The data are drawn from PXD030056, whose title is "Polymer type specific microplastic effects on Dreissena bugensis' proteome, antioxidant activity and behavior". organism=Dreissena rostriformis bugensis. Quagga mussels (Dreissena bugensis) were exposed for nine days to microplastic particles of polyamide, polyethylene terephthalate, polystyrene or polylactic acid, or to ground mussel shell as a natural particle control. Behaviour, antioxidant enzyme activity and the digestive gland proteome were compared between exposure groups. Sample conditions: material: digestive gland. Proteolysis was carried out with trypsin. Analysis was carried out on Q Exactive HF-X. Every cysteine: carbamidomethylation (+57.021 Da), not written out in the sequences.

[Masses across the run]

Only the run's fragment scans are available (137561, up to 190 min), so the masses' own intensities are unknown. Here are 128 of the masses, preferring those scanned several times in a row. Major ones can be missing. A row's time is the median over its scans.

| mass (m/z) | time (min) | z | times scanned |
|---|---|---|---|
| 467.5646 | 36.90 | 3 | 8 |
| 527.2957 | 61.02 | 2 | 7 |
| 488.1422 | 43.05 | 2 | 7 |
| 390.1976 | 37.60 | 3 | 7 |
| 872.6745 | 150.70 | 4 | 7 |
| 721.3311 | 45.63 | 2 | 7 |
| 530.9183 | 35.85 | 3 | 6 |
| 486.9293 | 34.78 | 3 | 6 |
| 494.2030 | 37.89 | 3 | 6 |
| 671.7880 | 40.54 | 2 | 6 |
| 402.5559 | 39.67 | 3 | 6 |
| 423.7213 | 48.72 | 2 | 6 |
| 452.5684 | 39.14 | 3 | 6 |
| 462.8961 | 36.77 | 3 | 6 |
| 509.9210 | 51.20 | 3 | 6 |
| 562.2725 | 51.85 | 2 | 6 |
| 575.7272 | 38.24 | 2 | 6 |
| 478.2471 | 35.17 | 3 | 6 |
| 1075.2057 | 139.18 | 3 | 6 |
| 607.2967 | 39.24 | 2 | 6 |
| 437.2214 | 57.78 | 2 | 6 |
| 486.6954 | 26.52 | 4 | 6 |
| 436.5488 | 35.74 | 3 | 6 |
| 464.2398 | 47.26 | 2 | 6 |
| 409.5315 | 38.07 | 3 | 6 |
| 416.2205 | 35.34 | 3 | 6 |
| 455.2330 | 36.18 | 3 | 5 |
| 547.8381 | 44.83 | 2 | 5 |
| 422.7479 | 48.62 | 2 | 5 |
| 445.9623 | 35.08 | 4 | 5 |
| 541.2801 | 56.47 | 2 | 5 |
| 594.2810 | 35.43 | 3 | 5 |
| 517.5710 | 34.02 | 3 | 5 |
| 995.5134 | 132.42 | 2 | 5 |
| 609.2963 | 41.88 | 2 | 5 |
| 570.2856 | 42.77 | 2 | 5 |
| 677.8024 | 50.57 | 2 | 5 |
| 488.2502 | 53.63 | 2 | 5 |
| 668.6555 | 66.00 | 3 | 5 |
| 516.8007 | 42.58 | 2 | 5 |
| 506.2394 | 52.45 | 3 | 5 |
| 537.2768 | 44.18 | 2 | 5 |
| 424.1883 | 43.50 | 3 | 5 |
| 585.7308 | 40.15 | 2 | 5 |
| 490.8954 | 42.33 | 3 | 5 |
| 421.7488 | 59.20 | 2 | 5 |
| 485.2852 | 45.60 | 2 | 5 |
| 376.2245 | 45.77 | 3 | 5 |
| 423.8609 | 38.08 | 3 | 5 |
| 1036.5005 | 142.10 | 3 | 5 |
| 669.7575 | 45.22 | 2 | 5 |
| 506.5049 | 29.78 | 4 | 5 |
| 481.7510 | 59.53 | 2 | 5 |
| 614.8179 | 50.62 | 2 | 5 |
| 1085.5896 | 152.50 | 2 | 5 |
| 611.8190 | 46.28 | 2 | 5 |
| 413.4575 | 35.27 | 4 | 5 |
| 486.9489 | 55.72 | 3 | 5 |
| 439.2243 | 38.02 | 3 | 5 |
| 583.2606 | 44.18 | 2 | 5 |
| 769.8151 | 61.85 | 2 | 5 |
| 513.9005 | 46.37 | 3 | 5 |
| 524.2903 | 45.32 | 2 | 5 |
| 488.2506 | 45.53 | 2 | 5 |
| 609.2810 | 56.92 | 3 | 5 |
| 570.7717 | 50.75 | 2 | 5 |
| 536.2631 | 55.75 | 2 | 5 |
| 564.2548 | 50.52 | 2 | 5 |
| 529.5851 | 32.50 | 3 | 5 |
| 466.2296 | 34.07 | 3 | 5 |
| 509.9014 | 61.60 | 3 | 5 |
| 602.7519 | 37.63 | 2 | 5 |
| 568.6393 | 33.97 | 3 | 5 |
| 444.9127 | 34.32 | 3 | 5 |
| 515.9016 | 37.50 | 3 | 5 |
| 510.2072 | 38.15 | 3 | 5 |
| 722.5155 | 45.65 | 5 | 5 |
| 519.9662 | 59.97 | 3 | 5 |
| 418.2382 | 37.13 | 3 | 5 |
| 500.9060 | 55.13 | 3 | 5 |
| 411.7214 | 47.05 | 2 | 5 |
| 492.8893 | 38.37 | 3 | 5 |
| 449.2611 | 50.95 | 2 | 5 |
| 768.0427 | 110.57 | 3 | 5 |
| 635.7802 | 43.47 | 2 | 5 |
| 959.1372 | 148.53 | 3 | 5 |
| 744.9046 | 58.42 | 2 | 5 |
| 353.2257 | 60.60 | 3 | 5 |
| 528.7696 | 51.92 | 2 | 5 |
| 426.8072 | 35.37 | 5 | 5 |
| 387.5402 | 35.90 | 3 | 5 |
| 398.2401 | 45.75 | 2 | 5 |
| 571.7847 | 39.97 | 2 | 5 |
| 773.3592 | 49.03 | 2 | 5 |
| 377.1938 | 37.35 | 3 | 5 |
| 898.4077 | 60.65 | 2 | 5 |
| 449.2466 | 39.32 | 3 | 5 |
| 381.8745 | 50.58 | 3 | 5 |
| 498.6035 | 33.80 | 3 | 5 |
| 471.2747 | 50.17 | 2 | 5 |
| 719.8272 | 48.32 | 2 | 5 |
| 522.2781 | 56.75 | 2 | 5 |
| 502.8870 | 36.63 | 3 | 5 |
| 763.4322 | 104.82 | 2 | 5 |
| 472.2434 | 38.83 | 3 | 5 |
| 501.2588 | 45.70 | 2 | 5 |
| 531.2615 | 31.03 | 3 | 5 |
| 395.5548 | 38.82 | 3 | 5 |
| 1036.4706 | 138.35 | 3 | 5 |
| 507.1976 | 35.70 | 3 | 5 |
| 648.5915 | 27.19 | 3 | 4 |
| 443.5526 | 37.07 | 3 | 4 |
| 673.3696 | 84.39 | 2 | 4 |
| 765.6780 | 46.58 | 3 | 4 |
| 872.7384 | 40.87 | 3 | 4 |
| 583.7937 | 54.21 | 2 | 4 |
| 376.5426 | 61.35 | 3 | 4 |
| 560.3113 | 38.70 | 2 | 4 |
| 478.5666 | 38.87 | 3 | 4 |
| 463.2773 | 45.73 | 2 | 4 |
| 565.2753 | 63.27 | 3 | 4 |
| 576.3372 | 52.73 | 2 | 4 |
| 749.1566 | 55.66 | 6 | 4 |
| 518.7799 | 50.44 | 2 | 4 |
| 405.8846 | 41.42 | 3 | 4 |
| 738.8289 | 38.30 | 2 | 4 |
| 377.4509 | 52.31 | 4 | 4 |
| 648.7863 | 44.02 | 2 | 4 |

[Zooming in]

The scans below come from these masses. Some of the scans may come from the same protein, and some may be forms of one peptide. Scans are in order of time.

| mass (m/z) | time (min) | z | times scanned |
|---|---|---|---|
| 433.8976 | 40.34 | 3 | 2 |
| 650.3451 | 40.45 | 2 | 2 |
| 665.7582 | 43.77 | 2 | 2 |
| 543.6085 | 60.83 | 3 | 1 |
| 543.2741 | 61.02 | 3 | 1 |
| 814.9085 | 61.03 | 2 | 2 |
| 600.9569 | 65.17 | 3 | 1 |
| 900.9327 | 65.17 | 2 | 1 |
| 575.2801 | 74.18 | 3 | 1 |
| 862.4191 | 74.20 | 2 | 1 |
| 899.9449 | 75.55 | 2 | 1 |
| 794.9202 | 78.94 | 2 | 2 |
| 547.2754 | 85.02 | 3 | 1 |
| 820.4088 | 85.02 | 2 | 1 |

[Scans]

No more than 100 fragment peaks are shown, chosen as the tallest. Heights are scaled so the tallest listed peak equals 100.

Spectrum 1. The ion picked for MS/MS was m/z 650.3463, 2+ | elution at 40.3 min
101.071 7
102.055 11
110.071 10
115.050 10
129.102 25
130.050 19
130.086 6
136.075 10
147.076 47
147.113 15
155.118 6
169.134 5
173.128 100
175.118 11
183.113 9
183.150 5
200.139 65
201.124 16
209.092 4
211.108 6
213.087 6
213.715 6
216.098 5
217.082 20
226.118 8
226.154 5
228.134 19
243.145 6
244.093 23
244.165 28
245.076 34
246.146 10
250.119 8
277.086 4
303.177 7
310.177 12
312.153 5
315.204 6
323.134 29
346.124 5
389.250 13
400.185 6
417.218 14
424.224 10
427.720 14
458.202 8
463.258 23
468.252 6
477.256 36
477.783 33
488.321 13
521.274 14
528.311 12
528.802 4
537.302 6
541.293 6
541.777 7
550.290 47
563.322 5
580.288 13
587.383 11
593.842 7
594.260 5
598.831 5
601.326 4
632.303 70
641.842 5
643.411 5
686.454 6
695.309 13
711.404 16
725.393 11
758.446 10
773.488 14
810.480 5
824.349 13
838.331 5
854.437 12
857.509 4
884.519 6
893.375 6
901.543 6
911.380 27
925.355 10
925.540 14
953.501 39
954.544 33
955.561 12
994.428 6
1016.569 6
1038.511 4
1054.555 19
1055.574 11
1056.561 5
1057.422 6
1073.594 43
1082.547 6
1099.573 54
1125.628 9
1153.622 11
Peak labels:
  147.113 y1
  244.165 y2
  315.204 y3
  643.411 y6
  758.446 y7
  857.509 y8
  477.783 y9++
  528.311 y10++
  245.076 b2
  346.124 b3
  129.102 y1-H2O
  130.086 y1-NH3
  226.154 y2-H2O
  1038.511 b10-H2O
  217.082 a2
  102.055 imm(E)
Plausible peptides:
* DETPVDKTVAPK, probability 0.90
From: NADH dehydrogenase [ubiquinone] 1 alpha subcomplex subunit 12 (DPMN_016605, A0A9D4S7C3, Dreissena polymorpha)
Likely also present: NLGDQSVVVNKK (2+, m/z 650.86): b2 228.134, y3 389.250, y4 488.321, y5 587.383, y6 686.454, y7 773.488, y8 901.543, y9 1016.569, y10 1073.594

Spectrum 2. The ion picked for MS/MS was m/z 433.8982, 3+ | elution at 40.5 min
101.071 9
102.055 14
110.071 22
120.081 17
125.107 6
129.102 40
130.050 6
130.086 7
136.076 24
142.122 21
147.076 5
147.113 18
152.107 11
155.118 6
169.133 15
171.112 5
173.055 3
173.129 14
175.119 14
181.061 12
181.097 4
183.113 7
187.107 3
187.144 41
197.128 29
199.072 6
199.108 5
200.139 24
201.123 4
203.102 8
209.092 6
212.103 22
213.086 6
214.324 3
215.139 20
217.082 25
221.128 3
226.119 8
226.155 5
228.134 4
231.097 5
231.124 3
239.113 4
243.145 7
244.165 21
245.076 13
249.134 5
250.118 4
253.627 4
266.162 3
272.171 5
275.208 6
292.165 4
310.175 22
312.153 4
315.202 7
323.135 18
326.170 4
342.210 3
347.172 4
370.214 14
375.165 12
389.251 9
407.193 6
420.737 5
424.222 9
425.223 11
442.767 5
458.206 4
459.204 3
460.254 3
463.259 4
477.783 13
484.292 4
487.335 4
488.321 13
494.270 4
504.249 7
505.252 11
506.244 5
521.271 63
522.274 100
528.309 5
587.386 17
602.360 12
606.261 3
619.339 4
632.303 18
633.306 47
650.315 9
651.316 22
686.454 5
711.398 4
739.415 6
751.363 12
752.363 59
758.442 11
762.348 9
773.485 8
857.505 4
Same neutral mass as scan 1, at another charge and at about the same time. The peaks in common include that scan's b2, y1, y2, y3, y7, y8, y9++ and y10++.
Peak labels:
  147.113 y1
  244.165 y2
  315.202 y3
  758.442 y7
  857.505 y8
  477.783 y9++
  528.309 y10++
  245.076 b2
  129.102 y1-H2O
  130.086 y1-NH3
  226.155 y2-H2O
  217.082 a2
  102.055 imm(E)
Plausible peptides:
* DETPVDKTVAPK, probability 0.90
From: NADH dehydrogenase [ubiquinone] 1 alpha subcomplex subunit 12 (DPMN_016605, A0A9D4S7C3, Dreissena polymorpha)
Likely also present: NLGDQSVVVNKK (3+, m/z 434.25): b2 228.134, y2 275.208, y3 389.251, y4 488.321, y5 587.386, y6 686.454, y7 773.485

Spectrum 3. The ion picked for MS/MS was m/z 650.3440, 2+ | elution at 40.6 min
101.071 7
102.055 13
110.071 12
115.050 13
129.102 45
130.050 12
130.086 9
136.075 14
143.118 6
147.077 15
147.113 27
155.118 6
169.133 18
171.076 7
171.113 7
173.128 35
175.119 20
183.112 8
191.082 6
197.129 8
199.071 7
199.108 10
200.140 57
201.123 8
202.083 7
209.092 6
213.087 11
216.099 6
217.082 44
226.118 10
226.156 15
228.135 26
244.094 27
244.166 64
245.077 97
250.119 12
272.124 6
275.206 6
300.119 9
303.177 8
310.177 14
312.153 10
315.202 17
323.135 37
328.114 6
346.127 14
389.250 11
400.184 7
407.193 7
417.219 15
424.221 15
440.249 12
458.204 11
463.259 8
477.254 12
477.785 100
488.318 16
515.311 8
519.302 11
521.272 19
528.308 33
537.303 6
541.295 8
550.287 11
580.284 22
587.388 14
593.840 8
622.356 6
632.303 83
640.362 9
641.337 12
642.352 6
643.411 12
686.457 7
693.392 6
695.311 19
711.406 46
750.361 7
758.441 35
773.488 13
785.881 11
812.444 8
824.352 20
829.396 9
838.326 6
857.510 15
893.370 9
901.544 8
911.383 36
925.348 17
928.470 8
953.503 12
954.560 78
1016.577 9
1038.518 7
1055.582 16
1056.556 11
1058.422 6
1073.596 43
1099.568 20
The same neutral mass as scan 2, in a different charge state and at about the same time. Recurring here: that scan's b2, y1, y2, y3, y7, y8, y9++ and y10++.
Peak labels:
  147.113 y1
  244.166 y2
  315.202 y3
  643.411 y6
  758.441 y7
  857.510 y8
  954.560 y9
  477.785 y9++
  528.308 y10++
  245.077 b2
  346.127 b3
  129.102 y1-H2O
  130.086 y1-NH3
  226.156 y2-H2O
  519.302 y10-H2O++
  328.114 b3-H2O
  1038.518 b10-H2O
  217.082 a2
  641.337 prec-H2O++
  312.153 internal-PVD
  440.249 internal-PVDK
  541.295 internal-PVDKT
  102.055 imm(E)
Plausible peptides:
* DETPVDKTVAPK, probability 0.99
From: NADH dehydrogenase [ubiquinone] 1 alpha subcomplex subunit 12 (DPMN_016605, A0A9D4S7C3, Dreissena polymorpha)
Likely also present: NLGDQSVVVNKK (2+, m/z 650.86): b2 228.135, y2 275.206, y3 389.250, b4 400.184, y4 488.318, y5 587.388, y6 686.457, y7 773.488, y8 901.544, y9 1016.577, y10 1073.596

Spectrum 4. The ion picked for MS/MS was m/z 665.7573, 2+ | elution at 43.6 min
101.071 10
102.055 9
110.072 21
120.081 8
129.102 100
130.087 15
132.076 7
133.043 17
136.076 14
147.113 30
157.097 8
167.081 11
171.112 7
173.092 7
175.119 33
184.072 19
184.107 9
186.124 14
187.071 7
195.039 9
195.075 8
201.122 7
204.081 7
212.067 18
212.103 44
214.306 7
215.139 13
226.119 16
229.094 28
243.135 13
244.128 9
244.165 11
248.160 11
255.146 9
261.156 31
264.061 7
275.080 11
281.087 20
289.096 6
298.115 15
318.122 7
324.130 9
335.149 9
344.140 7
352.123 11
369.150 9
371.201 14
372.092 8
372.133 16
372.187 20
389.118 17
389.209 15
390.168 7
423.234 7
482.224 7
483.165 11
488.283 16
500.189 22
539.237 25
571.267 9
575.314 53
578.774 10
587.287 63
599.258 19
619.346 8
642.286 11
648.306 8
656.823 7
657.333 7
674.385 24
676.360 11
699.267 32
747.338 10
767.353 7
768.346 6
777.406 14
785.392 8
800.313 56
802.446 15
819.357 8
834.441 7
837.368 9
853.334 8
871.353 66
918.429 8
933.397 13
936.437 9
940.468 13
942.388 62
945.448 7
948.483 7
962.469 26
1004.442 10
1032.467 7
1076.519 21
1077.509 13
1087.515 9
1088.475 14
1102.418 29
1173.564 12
Peak labels:
  175.119 y1
  335.149 y2
  482.224 y3
  539.237 y4
  699.267 y5
  800.313 y6
  871.353 y7
  942.388 y8
  1102.418 y9
  229.094 b2
  389.118 b3
  318.122 y2-NH3
  853.334 y7-H2O
  212.067 b2-NH3
  372.092 b3-NH3
  226.119 internal-AAT-H2O
  244.128 internal-AAT
  120.081 imm(F)
  133.043 imm(C(cam))
Plausible peptides:
* NNCAATCGFCR, probability 0.99
From: Uncharacterized protein (DPMN_103554, A0A9D4K0X2, Dreissena polymorpha)

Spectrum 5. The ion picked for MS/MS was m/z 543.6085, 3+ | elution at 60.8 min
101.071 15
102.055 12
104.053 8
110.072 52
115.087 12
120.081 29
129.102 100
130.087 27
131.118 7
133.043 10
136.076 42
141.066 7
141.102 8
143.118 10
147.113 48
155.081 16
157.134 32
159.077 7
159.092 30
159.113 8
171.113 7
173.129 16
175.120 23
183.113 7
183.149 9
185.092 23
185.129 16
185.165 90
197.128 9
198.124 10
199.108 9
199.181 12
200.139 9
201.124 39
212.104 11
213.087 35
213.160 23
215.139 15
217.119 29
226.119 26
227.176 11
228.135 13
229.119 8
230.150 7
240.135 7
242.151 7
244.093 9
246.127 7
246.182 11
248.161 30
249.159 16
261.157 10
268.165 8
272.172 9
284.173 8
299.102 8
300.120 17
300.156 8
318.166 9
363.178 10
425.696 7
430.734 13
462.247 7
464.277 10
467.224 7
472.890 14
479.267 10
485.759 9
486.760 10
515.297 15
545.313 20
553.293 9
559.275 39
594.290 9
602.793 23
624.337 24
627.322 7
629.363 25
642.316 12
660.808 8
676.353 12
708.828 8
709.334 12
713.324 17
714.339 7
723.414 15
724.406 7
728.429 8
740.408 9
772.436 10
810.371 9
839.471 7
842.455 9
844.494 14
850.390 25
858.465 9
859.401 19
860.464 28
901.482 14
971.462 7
Peak labels:
  147.113 y1
  248.161 y2
  553.293 y5
  713.324 y6
  850.390 y7
  425.696 y7++
  559.275 y10++
  602.793 y11++
  708.828 y13++
  472.890 y13+++
  213.160 b2
  129.102 y1-H2O
  130.087 y1-NH3
  230.150 y2-H2O
  594.290 y11-NH3++
  185.165 a2
  268.165 internal-PGI
  300.120 internal-PN(+0.98)S
  110.072 imm(H)
  133.043 imm(C(cam))
  136.076 imm(Y)
  709.334 y13++ iso1
Plausible peptides:
* LVPN(+0.98)SPGIHCYAATK, probability 0.90
From: Dehydrogenase/reductase SDR family member 11 (DPMN_083347, A0A9D4BIC8, Dreissena polymorpha)

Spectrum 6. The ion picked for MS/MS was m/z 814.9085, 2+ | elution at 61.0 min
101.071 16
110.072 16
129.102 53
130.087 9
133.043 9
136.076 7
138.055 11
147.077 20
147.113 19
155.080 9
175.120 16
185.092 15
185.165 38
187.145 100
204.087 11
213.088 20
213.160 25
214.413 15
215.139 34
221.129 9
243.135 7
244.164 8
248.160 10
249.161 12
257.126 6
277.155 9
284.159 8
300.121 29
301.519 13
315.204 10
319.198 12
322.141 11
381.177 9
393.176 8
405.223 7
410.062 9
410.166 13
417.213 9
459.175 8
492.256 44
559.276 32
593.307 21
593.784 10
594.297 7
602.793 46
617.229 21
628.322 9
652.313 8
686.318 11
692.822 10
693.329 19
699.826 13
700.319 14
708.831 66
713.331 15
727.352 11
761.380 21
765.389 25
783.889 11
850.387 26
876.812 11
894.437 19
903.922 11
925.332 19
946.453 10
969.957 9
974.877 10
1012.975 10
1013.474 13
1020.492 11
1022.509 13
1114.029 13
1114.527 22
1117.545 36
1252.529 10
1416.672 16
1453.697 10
Same neutral mass as scan 5, at another charge and at about the same time. Shared peaks include that scan's b2, y1, y2, y6, y7, y10++, y11++ and y13++.
Peak labels:
  147.113 y1
  248.160 y2
  319.198 y3
  713.331 y6
  850.387 y7
  1020.492 y9
  1117.545 y10
  559.276 y10++
  602.793 y11++
  708.831 y13++
  213.160 b2
  129.102 y1-H2O
  130.087 y1-NH3
  946.453 y8-NH3
  593.784 y11-H2O++
  699.826 y13-H2O++
  700.319 y13-NH3++
  185.165 a2
  300.121 internal-PN(+0.98)S
  405.223 internal-PGIH
  110.072 imm(H)
  133.043 imm(C(cam))
  136.076 imm(Y)
Plausible peptides:
* LVPN(+0.98)SPGIHCYAATK, probability 0.90
From: Dehydrogenase/reductase SDR family member 11 (DPMN_083347, A0A9D4BIC8, Dreissena polymorpha)

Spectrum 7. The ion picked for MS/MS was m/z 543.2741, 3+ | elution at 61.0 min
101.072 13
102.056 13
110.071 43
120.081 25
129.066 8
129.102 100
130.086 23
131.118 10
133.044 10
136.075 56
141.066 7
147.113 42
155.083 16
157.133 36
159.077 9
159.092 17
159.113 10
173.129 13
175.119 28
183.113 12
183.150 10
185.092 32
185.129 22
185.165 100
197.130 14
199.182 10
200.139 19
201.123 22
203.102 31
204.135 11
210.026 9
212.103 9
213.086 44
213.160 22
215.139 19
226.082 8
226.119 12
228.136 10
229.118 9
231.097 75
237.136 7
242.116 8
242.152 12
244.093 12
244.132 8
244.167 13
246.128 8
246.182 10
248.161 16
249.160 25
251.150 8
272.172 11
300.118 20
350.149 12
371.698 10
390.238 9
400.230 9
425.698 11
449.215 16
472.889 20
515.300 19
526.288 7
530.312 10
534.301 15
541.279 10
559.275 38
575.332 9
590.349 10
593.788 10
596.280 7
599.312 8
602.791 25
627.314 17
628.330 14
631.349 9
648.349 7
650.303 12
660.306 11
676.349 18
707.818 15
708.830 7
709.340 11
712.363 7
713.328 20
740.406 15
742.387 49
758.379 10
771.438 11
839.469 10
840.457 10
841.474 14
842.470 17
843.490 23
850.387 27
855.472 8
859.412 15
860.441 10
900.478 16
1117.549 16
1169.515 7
Compared with scan 6, this peptide measures about 1.00 Da lighter. Recurring here: scan 6's b2, y1, y2, y6, y7, y10, y10++ and y11++.
Peak labels:
  147.113 y1
  248.161 y2
  390.238 y4
  713.328 y6
  850.387 y7
  425.698 y7++
  1117.549 y10
  559.275 y10++
  602.791 y11++
  213.160 b2
  129.102 y1-H2O
  130.086 y1-NH3
  593.788 y11-H2O++
  185.165 a2
  110.071 imm(H)
  133.044 imm(C(cam))
  136.075 imm(Y)
Plausible peptides:
* LVPNSPGIHCYAATK, probability 0.90
From: Dehydrogenase/reductase SDR family member 11 (DPMN_083347, A0A9D4BIC8, Dreissena polymorpha)

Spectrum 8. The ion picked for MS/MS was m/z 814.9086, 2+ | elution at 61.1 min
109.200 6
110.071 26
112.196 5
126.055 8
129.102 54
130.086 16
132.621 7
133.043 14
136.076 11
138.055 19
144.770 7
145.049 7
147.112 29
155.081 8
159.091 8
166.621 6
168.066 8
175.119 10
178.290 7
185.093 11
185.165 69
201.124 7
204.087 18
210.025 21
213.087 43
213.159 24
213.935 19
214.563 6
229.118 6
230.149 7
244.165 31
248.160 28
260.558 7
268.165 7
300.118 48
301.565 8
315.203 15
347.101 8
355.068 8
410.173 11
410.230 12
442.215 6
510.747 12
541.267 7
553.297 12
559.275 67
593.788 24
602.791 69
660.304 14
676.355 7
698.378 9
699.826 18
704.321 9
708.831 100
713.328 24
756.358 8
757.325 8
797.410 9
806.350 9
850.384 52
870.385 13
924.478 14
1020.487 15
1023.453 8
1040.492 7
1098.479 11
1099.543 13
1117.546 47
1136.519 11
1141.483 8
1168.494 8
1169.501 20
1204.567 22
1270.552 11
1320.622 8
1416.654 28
Same precursor as scan 6 and at about the same time. Recurring here: that scan's y2, y6, y7, y9, y10, y10++, y11++ and y13++.
Peak labels:
  147.112 y1
  248.160 y2
  553.297 y5
  713.328 y6
  850.384 y7
  1020.487 y9
  510.747 y9++
  1117.546 y10
  559.275 y10++
  1204.567 y11
  602.791 y11++
  660.304 y12++
  1416.654 y13
  708.831 y13++
  213.159 b2
  129.102 y1-H2O
  130.086 y1-NH3
  230.149 y2-H2O
  593.788 y11-H2O++
  699.826 y13-H2O++
  185.165 a2
  155.081 internal-PG
  185.093 internal-SP
  213.087 internal-PN(+0.98)
  268.165 internal-PGI
  300.118 internal-PN(+0.98)S
  110.071 imm(H)
  133.043 imm(C(cam))
  136.076 imm(Y)
Plausible peptides:
* LVPN(+0.98)SPGIHCYAATK, probability 0.90
From: Dehydrogenase/reductase SDR family member 11 (DPMN_083347, A0A9D4BIC8, Dreissena polymorpha)

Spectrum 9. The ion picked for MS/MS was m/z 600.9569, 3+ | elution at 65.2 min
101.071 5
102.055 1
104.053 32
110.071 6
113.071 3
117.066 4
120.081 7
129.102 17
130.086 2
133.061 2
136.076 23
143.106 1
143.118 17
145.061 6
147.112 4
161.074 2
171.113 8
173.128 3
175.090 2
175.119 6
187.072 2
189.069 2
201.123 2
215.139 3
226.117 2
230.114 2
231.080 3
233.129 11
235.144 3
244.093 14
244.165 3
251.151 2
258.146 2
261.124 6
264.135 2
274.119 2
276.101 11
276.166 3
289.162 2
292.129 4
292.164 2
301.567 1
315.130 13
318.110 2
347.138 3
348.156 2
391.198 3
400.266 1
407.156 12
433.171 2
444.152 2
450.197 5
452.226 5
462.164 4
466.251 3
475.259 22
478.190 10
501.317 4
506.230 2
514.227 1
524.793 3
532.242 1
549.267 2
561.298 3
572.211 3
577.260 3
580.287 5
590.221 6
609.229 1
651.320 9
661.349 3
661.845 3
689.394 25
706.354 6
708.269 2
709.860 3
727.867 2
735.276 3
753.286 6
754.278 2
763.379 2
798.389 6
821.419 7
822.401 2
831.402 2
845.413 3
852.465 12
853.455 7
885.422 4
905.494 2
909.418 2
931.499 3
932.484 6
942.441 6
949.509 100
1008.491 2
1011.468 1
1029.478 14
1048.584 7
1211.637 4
Peak labels:
  147.112 y1
  244.165 y2
  400.266 y3
  501.317 y4
  689.394 y6
  852.465 y7
  949.509 y8
  475.259 y8++
  1048.584 y9
  524.793 y9++
  1211.637 y10
  727.867 y12++
  763.379 y13++
  145.061 b2
  276.101 b3
  347.138 b4
  462.164 b5
  590.221 b6
  753.286 b7
  129.102 y1-H2O
  130.086 y1-NH3
  931.499 y8-H2O
  932.484 y8-NH3
  466.251 y8-H2O++
  661.349 y11-H2O++
  661.845 y11-NH3++
  444.152 b5-H2O
  572.211 b6-H2O
  735.276 b7-H2O
  117.066 a2
  161.074 internal-GM-CO
  187.072 internal-AD
  189.069 internal-GM
  233.129 internal-PY-CO
  244.093 internal-DQ
  261.124 internal-PY
  264.135 internal-QY-CO
  292.129 internal-QY
  315.130 internal-ADQ
  318.110 internal-MAD
  348.156 internal-PYS
  391.198 internal-QYV
  407.156 internal-DQY
  478.190 internal-ADQY
  706.354 internal-PYSTTR
  101.071 imm(Q)
  104.053 imm(M)
  136.076 imm(Y)
Plausible peptides:
* SGMADQYVPYSTTRPK, probability 0.99
From: NADH dehydrogenase [ubiquinone] 1 alpha subcomplex subunit 12 (DPMN_016605, A0A9D4S7C3, Dreissena polymorpha)
Likely also present: GISGSFAQYNR (2+, m/z 600.29): b2 171.113, y1 175.119, b3 258.146, y2 289.162, y3 452.226, b6 549.267, y4 580.287, y5 651.320, y6 798.389, y7 885.422, y8 942.441, y9 1029.478

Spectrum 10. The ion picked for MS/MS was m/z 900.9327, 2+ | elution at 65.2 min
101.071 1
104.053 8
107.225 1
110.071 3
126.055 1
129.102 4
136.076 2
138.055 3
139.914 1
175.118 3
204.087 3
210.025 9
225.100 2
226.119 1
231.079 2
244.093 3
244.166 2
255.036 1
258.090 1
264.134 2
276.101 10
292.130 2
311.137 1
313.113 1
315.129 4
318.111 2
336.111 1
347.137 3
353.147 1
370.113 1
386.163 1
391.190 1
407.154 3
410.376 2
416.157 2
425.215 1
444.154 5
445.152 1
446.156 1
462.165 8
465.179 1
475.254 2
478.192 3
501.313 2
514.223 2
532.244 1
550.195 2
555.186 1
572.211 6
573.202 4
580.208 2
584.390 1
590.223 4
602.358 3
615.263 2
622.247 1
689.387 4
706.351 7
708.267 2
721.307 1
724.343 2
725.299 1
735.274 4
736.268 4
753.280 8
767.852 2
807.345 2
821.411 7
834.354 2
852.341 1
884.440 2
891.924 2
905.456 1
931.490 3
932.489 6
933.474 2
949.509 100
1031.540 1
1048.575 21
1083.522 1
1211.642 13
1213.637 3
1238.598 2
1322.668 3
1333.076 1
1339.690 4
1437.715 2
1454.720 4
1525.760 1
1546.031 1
Same neutral mass as scan 9, at another charge and at about the same time. Shared peaks include that scan's b7, y2, y4, y6, y8, y8++, y9 and y10.
Peak labels:
  244.166 y2
  501.313 y4
  602.358 y5
  689.387 y6
  949.509 y8
  475.254 y8++
  1048.575 y9
  1211.642 y10
  1339.690 y11
  1454.720 y12
  1525.760 y13
  276.101 b3
  347.137 b4
  462.165 b5
  590.223 b6
  753.280 b7
  852.341 b8
  129.102 y1-H2O
  931.490 y8-H2O
  932.489 y8-NH3
  1031.540 y9-NH3
  1322.668 y11-NH3
  1437.715 y12-NH3
  258.090 b3-H2O
  444.154 b5-H2O
  572.211 b6-H2O
  573.202 b6-NH3
  735.274 b7-H2O
  736.268 b7-NH3
  834.354 b8-H2O
  891.924 prec-H2O++
  244.093 internal-DQ
  264.134 internal-QY-CO
  292.130 internal-QY
  315.129 internal-ADQ
  318.111 internal-MAD
  407.154 internal-DQY
  478.192 internal-ADQY
  706.351 internal-PYSTTR
  101.071 imm(Q)
  104.053 imm(M)
  136.076 imm(Y)
Plausible peptides:
* SGMADQYVPYSTTRPK, probability 0.99
From: NADH dehydrogenase [ubiquinone] 1 alpha subcomplex subunit 12 (DPMN_016605, A0A9D4S7C3, Dreissena polymorpha)

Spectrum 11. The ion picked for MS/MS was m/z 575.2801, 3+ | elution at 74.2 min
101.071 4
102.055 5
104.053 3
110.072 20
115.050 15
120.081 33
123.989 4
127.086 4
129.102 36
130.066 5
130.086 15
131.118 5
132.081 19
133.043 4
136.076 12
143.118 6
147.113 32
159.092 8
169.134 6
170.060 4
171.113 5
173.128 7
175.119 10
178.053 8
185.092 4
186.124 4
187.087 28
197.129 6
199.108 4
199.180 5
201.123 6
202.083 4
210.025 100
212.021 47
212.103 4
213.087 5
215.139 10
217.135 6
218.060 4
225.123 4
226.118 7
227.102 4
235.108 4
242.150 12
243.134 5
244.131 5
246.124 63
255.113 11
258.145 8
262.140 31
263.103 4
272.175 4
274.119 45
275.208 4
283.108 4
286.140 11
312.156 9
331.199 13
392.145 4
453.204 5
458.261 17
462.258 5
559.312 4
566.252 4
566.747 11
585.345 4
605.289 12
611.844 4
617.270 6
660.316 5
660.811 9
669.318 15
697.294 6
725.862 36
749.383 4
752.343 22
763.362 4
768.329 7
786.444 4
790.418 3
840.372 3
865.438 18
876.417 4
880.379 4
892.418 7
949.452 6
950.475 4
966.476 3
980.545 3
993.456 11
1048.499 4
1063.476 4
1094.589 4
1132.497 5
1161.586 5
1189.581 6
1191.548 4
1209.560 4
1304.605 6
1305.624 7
Peak labels:
  147.113 y1
  262.140 y2
  458.261 y4
  559.312 y5
  1209.560 y10
  605.289 y10++
  669.318 y11++
  725.862 y12++
  274.119 b2
  129.102 y1-H2O
  130.086 y1-NH3
  244.131 y2-H2O
  1191.548 y10-H2O
  660.811 y11-NH3++
  660.316 b5-H2O
  246.124 a2
  312.156 internal-PVD
  101.071 imm(Q)
  102.055 imm(E)
  136.076 imm(Y)
  159.092 imm(W)
Plausible peptides:
* SWLQYSRDETPVDK, probability 0.99
From: NADH dehydrogenase [ubiquinone] 1 alpha subcomplex subunit 12 (DPMN_016605, A0A9D4S7C3, Dreissena polymorpha)

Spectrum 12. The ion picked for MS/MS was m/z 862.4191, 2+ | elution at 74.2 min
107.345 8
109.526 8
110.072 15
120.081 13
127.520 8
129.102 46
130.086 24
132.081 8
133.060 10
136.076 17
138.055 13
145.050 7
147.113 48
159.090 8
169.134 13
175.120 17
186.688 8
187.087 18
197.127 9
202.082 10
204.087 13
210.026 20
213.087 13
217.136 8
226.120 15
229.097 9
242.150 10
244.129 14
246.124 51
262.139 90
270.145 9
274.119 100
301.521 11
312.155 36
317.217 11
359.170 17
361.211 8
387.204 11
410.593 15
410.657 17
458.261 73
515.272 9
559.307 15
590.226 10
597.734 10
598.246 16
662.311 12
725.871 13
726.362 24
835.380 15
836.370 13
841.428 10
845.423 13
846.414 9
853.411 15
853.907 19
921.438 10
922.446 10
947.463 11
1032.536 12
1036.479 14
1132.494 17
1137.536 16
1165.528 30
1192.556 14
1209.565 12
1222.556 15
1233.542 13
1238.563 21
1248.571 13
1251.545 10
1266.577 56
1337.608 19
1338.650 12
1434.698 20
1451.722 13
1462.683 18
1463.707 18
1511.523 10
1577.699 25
Same neutral mass as scan 11, at another charge and at about the same time. The peaks in common include that scan's b2, y1, y2, y4, y5, y10 and y12++.
Peak labels:
  147.113 y1
  262.139 y2
  361.211 y3
  458.261 y4
  559.307 y5
  1209.565 y10
  1337.608 y11
  725.871 y12++
  274.119 b2
  387.204 b3
  1036.479 b8
  1165.528 b9
  1266.577 b10
  1462.683 b12
  1577.699 b13
  129.102 y1-H2O
  130.086 y1-NH3
  244.129 y2-H2O
  1192.556 y10-NH3
  1248.571 b10-H2O
  246.124 a2
  1137.536 a9
  1434.698 a12
  853.411 prec-H2O++
  853.907 prec-NH3++
  169.134 internal-PV-CO
  197.127 internal-PV
  242.150 internal-LQ
  312.155 internal-PVD
  136.076 imm(Y)
  159.090 imm(W)
Plausible peptides:
* SWLQYSRDETPVDK, probability 0.99
From: NADH dehydrogenase [ubiquinone] 1 alpha subcomplex subunit 12 (DPMN_016605, A0A9D4S7C3, Dreissena polymorpha)

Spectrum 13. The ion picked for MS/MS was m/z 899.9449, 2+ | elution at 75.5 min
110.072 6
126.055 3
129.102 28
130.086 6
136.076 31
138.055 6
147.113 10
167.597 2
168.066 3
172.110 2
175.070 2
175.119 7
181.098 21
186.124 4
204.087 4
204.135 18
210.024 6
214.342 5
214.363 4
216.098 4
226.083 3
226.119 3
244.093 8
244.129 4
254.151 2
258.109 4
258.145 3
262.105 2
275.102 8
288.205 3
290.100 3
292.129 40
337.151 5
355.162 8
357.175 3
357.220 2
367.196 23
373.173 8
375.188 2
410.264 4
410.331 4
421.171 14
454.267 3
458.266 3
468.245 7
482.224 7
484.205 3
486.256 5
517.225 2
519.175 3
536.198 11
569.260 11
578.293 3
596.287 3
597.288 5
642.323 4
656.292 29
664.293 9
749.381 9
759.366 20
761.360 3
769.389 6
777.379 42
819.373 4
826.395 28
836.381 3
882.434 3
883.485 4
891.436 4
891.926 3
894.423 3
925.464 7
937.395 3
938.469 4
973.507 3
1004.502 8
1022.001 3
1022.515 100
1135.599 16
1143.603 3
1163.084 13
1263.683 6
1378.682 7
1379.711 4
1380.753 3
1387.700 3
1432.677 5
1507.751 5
Peak labels:
  147.113 y1
  204.135 y2
  367.196 y3
  482.224 y4
  569.260 y5
  656.292 y6
  826.395 y8
  925.464 y9
  1022.515 y10
  1135.599 y11
  1263.683 y12
  1507.751 y14
  292.129 b2
  421.171 b3
  536.198 b4
  664.293 b5
  777.379 b6
  973.507 b8
  1143.603 b10
  1432.677 b13
  129.102 y1-H2O
  130.086 y1-NH3
  186.124 y2-H2O
  1004.502 y10-H2O
  275.102 b2-NH3
  519.175 b4-NH3
  759.366 b6-H2O
  749.381 a6
  891.436 prec-NH3++
  175.070 internal-SS
  244.129 internal-DK
  254.151 internal-PVG
  258.109 internal-QE
  258.145 internal-GIS
  290.100 internal-SSD
  355.162 internal-EDK-H2O
  373.173 internal-EDK
  454.267 internal-DKLP
  486.256 internal-EDKL
  136.076 imm(Y)
Plausible peptides:
* YQEDKLPVGISSDYGK, probability 0.99
From: Malectin domain-containing protein (DPMN_010685, A0A9D4N2H7, Dreissena polymorpha)

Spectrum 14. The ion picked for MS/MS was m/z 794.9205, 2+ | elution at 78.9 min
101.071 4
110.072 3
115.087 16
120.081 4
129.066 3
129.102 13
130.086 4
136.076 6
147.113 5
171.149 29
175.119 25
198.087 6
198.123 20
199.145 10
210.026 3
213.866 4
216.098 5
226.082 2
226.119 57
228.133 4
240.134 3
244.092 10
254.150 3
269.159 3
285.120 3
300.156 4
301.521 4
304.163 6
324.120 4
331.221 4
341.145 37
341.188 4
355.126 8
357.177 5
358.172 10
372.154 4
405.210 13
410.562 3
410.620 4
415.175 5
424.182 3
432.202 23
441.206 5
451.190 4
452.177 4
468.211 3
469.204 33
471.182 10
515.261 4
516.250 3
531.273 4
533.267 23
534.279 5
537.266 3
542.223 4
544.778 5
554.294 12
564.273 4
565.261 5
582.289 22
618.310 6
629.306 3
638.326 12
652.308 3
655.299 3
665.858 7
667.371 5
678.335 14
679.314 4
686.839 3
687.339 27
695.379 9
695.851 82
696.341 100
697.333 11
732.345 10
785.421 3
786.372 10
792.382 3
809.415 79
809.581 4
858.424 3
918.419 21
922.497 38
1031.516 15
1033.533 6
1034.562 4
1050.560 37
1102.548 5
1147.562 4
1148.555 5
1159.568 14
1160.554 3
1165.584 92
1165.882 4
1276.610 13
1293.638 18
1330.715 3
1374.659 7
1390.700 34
Peak labels:
  175.119 y1
  304.163 y2
  405.210 y3
  533.267 y4
  809.415 y6
  922.497 y7
  1050.560 y8
  1165.584 y9
  1293.638 y10
  1390.700 y11
  695.851 y11++
  199.145 b2
  515.261 y4-H2O
  792.382 y6-NH3
  1033.533 y8-NH3
  1148.555 y9-NH3
  1276.610 y10-NH3
  638.326 y10-H2O++
  686.839 y11-H2O++
  687.339 y11-NH3++
  171.149 a2
  198.123 internal-PQ-CO
  216.098 internal-QD-CO
  226.119 internal-PQ
  244.092 internal-QD
  341.145 internal-PQD
  357.177 internal-DQI
  372.154 internal-QDQ
  469.204 internal-PQDQ
  582.289 internal-PQDQI
  101.071 imm(Q)
  136.076 imm(Y)
Plausible peptides:
* VVPQDQILYQTER, probability 0.99
From: Malectin domain-containing protein (DPMN_010685, A0A9D4N2H7, Dreissena polymorpha)

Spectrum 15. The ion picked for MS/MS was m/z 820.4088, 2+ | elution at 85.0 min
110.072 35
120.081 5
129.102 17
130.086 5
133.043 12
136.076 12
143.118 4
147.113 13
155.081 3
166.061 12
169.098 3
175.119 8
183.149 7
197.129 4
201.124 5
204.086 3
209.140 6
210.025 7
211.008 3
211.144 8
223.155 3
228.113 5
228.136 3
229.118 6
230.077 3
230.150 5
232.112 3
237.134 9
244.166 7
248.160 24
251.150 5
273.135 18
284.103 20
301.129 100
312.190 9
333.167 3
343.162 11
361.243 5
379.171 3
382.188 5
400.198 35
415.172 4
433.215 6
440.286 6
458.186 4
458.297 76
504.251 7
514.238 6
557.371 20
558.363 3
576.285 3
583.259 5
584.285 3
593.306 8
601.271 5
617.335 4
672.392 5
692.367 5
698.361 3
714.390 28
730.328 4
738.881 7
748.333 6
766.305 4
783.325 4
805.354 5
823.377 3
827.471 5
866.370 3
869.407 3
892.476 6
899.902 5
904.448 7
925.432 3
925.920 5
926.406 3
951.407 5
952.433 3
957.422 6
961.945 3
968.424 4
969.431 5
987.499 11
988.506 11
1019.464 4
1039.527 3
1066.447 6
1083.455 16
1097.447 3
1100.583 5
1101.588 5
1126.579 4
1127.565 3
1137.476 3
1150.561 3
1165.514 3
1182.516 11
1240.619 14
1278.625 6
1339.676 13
Peak labels:
  147.113 y1
  248.160 y2
  361.243 y3
  458.297 y4
  557.371 y5
  672.392 y6
  892.476 y8
  1126.579 y10
  1240.619 y11
  1339.676 y12
  738.881 y13++
  301.129 b2
  400.198 b3
  514.238 b4
  601.271 b5
  748.333 b6
  805.354 b7
  968.424 b8
  1083.455 b9
  1182.516 b10
  129.102 y1-H2O
  130.086 y1-NH3
  230.150 y2-H2O
  440.286 y4-H2O
  382.188 b3-H2O
  583.259 b5-H2O
  730.328 b6-H2O
  951.407 b8-NH3
  273.135 a2
  183.149 internal-PL-CO
  197.129 internal-VP
  209.140 internal-HV-CO
  211.144 internal-PL
  237.134 internal-HV
  312.190 internal-PLT
  110.072 imm(H)
  120.081 imm(F)
  136.076 imm(Y)
  969.431 b8 iso1
Plausible peptides:
* YHVNSFGYDVPLTK, probability 0.99
From: Malectin domain-containing protein (DPMN_010685, A0A9D4N2H7, Dreissena polymorpha)

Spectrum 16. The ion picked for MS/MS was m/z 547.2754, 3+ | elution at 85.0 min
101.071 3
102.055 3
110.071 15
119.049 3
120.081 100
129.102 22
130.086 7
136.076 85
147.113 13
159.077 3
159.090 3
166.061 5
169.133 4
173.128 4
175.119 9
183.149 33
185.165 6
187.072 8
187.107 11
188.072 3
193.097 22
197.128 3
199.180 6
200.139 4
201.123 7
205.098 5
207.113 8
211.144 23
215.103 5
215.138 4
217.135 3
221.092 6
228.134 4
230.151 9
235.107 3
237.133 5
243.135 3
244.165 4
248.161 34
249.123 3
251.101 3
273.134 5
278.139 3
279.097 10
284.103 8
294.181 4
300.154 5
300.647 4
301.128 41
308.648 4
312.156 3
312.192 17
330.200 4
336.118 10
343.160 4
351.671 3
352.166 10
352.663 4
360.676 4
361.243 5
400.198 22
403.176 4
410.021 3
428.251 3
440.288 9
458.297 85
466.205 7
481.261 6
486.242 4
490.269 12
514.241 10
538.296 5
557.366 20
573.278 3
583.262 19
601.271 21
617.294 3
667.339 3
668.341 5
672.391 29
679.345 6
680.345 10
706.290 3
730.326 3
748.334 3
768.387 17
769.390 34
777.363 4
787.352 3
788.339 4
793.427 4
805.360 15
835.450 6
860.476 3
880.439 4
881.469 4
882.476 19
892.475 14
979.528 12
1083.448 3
The same neutral mass as scan 15, at another charge and at about the same time. Shared peaks include scan 15's b9, y1, y2, y3, y4, y5, y6 and y8.
Peak labels:
  147.113 y1
  248.161 y2
  361.243 y3
  458.297 y4
  557.366 y5
  672.391 y6
  835.450 y7
  892.475 y8
  301.128 b2
  400.198 b3
  514.241 b4
  601.271 b5
  748.334 b6
  805.360 b7
  1083.448 b9
  129.102 y1-H2O
  130.086 y1-NH3
  230.151 y2-H2O
  440.288 y4-H2O
  583.262 b5-H2O
  730.326 b6-H2O
  787.352 b7-H2O
  788.339 b7-NH3
  273.134 a2
  486.242 a4
  573.278 a5
  777.363 a7
  169.133 internal-VP-CO
  183.149 internal-PL-CO
  187.107 internal-DV-CO
  193.097 internal-GY-CO
  197.128 internal-VP
  205.098 internal-FG
  207.113 internal-SF-CO
  211.144 internal-PL
  215.103 internal-DV
  215.138 internal-LT
  221.092 internal-GY
  235.107 internal-SF
  237.133 internal-HV
  251.101 internal-YD-CO
  279.097 internal-YD
  294.181 internal-PLT-H2O
  312.156 internal-DVP
  312.192 internal-PLT
  336.118 internal-GYD
  110.071 imm(H)
  120.081 imm(F)
  136.076 imm(Y)
Plausible peptides:
* YHVNSFGYDVPLTK, probability 0.99
From: Malectin domain-containing protein (DPMN_010685, A0A9D4N2H7, Dreissena polymorpha)

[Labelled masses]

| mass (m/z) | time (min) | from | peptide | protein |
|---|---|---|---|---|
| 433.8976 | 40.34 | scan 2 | DETPVDKTVAPK | NADH dehydrogenase [ubiquinone] 1 alpha subcomplex subunit 12 (A0A9D4S7C3) |
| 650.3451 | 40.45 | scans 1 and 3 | DETPVDKTVAPK | NADH dehydrogenase [ubiquinone] 1 alpha subcomplex subunit 12 (A0A9D4S7C3) |
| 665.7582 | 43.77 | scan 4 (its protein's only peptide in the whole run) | NNCAATCGFCR | Uncharacterized protein (A0A9D4K0X2) (rests on one peptide) |
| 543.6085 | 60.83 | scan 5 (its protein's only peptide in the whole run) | LVPN(+0.98)SPGIHCYAATK | Dehydrogenase/reductase SDR family member 11 (A0A9D4BIC8) (rests on one peptide) |
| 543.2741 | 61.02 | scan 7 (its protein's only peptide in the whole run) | LVPNSPGIHCYAATK | Dehydrogenase/reductase SDR family member 11 (A0A9D4BIC8) (rests on one peptide) |
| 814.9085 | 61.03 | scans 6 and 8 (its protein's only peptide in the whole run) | LVPN(+0.98)SPGIHCYAATK | Dehydrogenase/reductase SDR family member 11 (A0A9D4BIC8) (rests on one peptide) |
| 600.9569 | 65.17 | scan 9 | SGMADQYVPYSTTRPK | NADH dehydrogenase [ubiquinone] 1 alpha subcomplex subunit 12 (A0A9D4S7C3) |
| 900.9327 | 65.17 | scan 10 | SGMADQYVPYSTTRPK | NADH dehydrogenase [ubiquinone] 1 alpha subcomplex subunit 12 (A0A9D4S7C3) |
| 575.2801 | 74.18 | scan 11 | SWLQYSRDETPVDK | NADH dehydrogenase [ubiquinone] 1 alpha subcomplex subunit 12 (A0A9D4S7C3) |
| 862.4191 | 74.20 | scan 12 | SWLQYSRDETPVDK | NADH dehydrogenase [ubiquinone] 1 alpha subcomplex subunit 12 (A0A9D4S7C3) |
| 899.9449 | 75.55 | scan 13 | YQEDKLPVGISSDYGK | Malectin domain-containing protein (A0A9D4N2H7) |
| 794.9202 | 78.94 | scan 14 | VVPQDQILYQTER | Malectin domain-containing protein (A0A9D4N2H7) |
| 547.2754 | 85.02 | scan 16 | YHVNSFGYDVPLTK | Malectin domain-containing protein (A0A9D4N2H7) |
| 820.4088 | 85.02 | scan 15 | YHVNSFGYDVPLTK | Malectin domain-containing protein (A0A9D4N2H7) |

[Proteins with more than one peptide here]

- Scans 1, 2, 3, 9, 10, 11 and 12: 3 peptides of NADH dehydrogenase [ubiquinone] 1 alpha subcomplex subunit 12 (DPMN_016605, A0A9D4S7C3, Dreissena polymorpha). These scans cover residues 84-102 and 113-128 of its 137 residues.
- Scans 13, 14, 15 and 16: 3 peptides of Malectin domain-containing protein (DPMN_010685, A0A9D4N2H7, Dreissena polymorpha). These scans cover residues 60-75 and 82-108 of its 130 residues.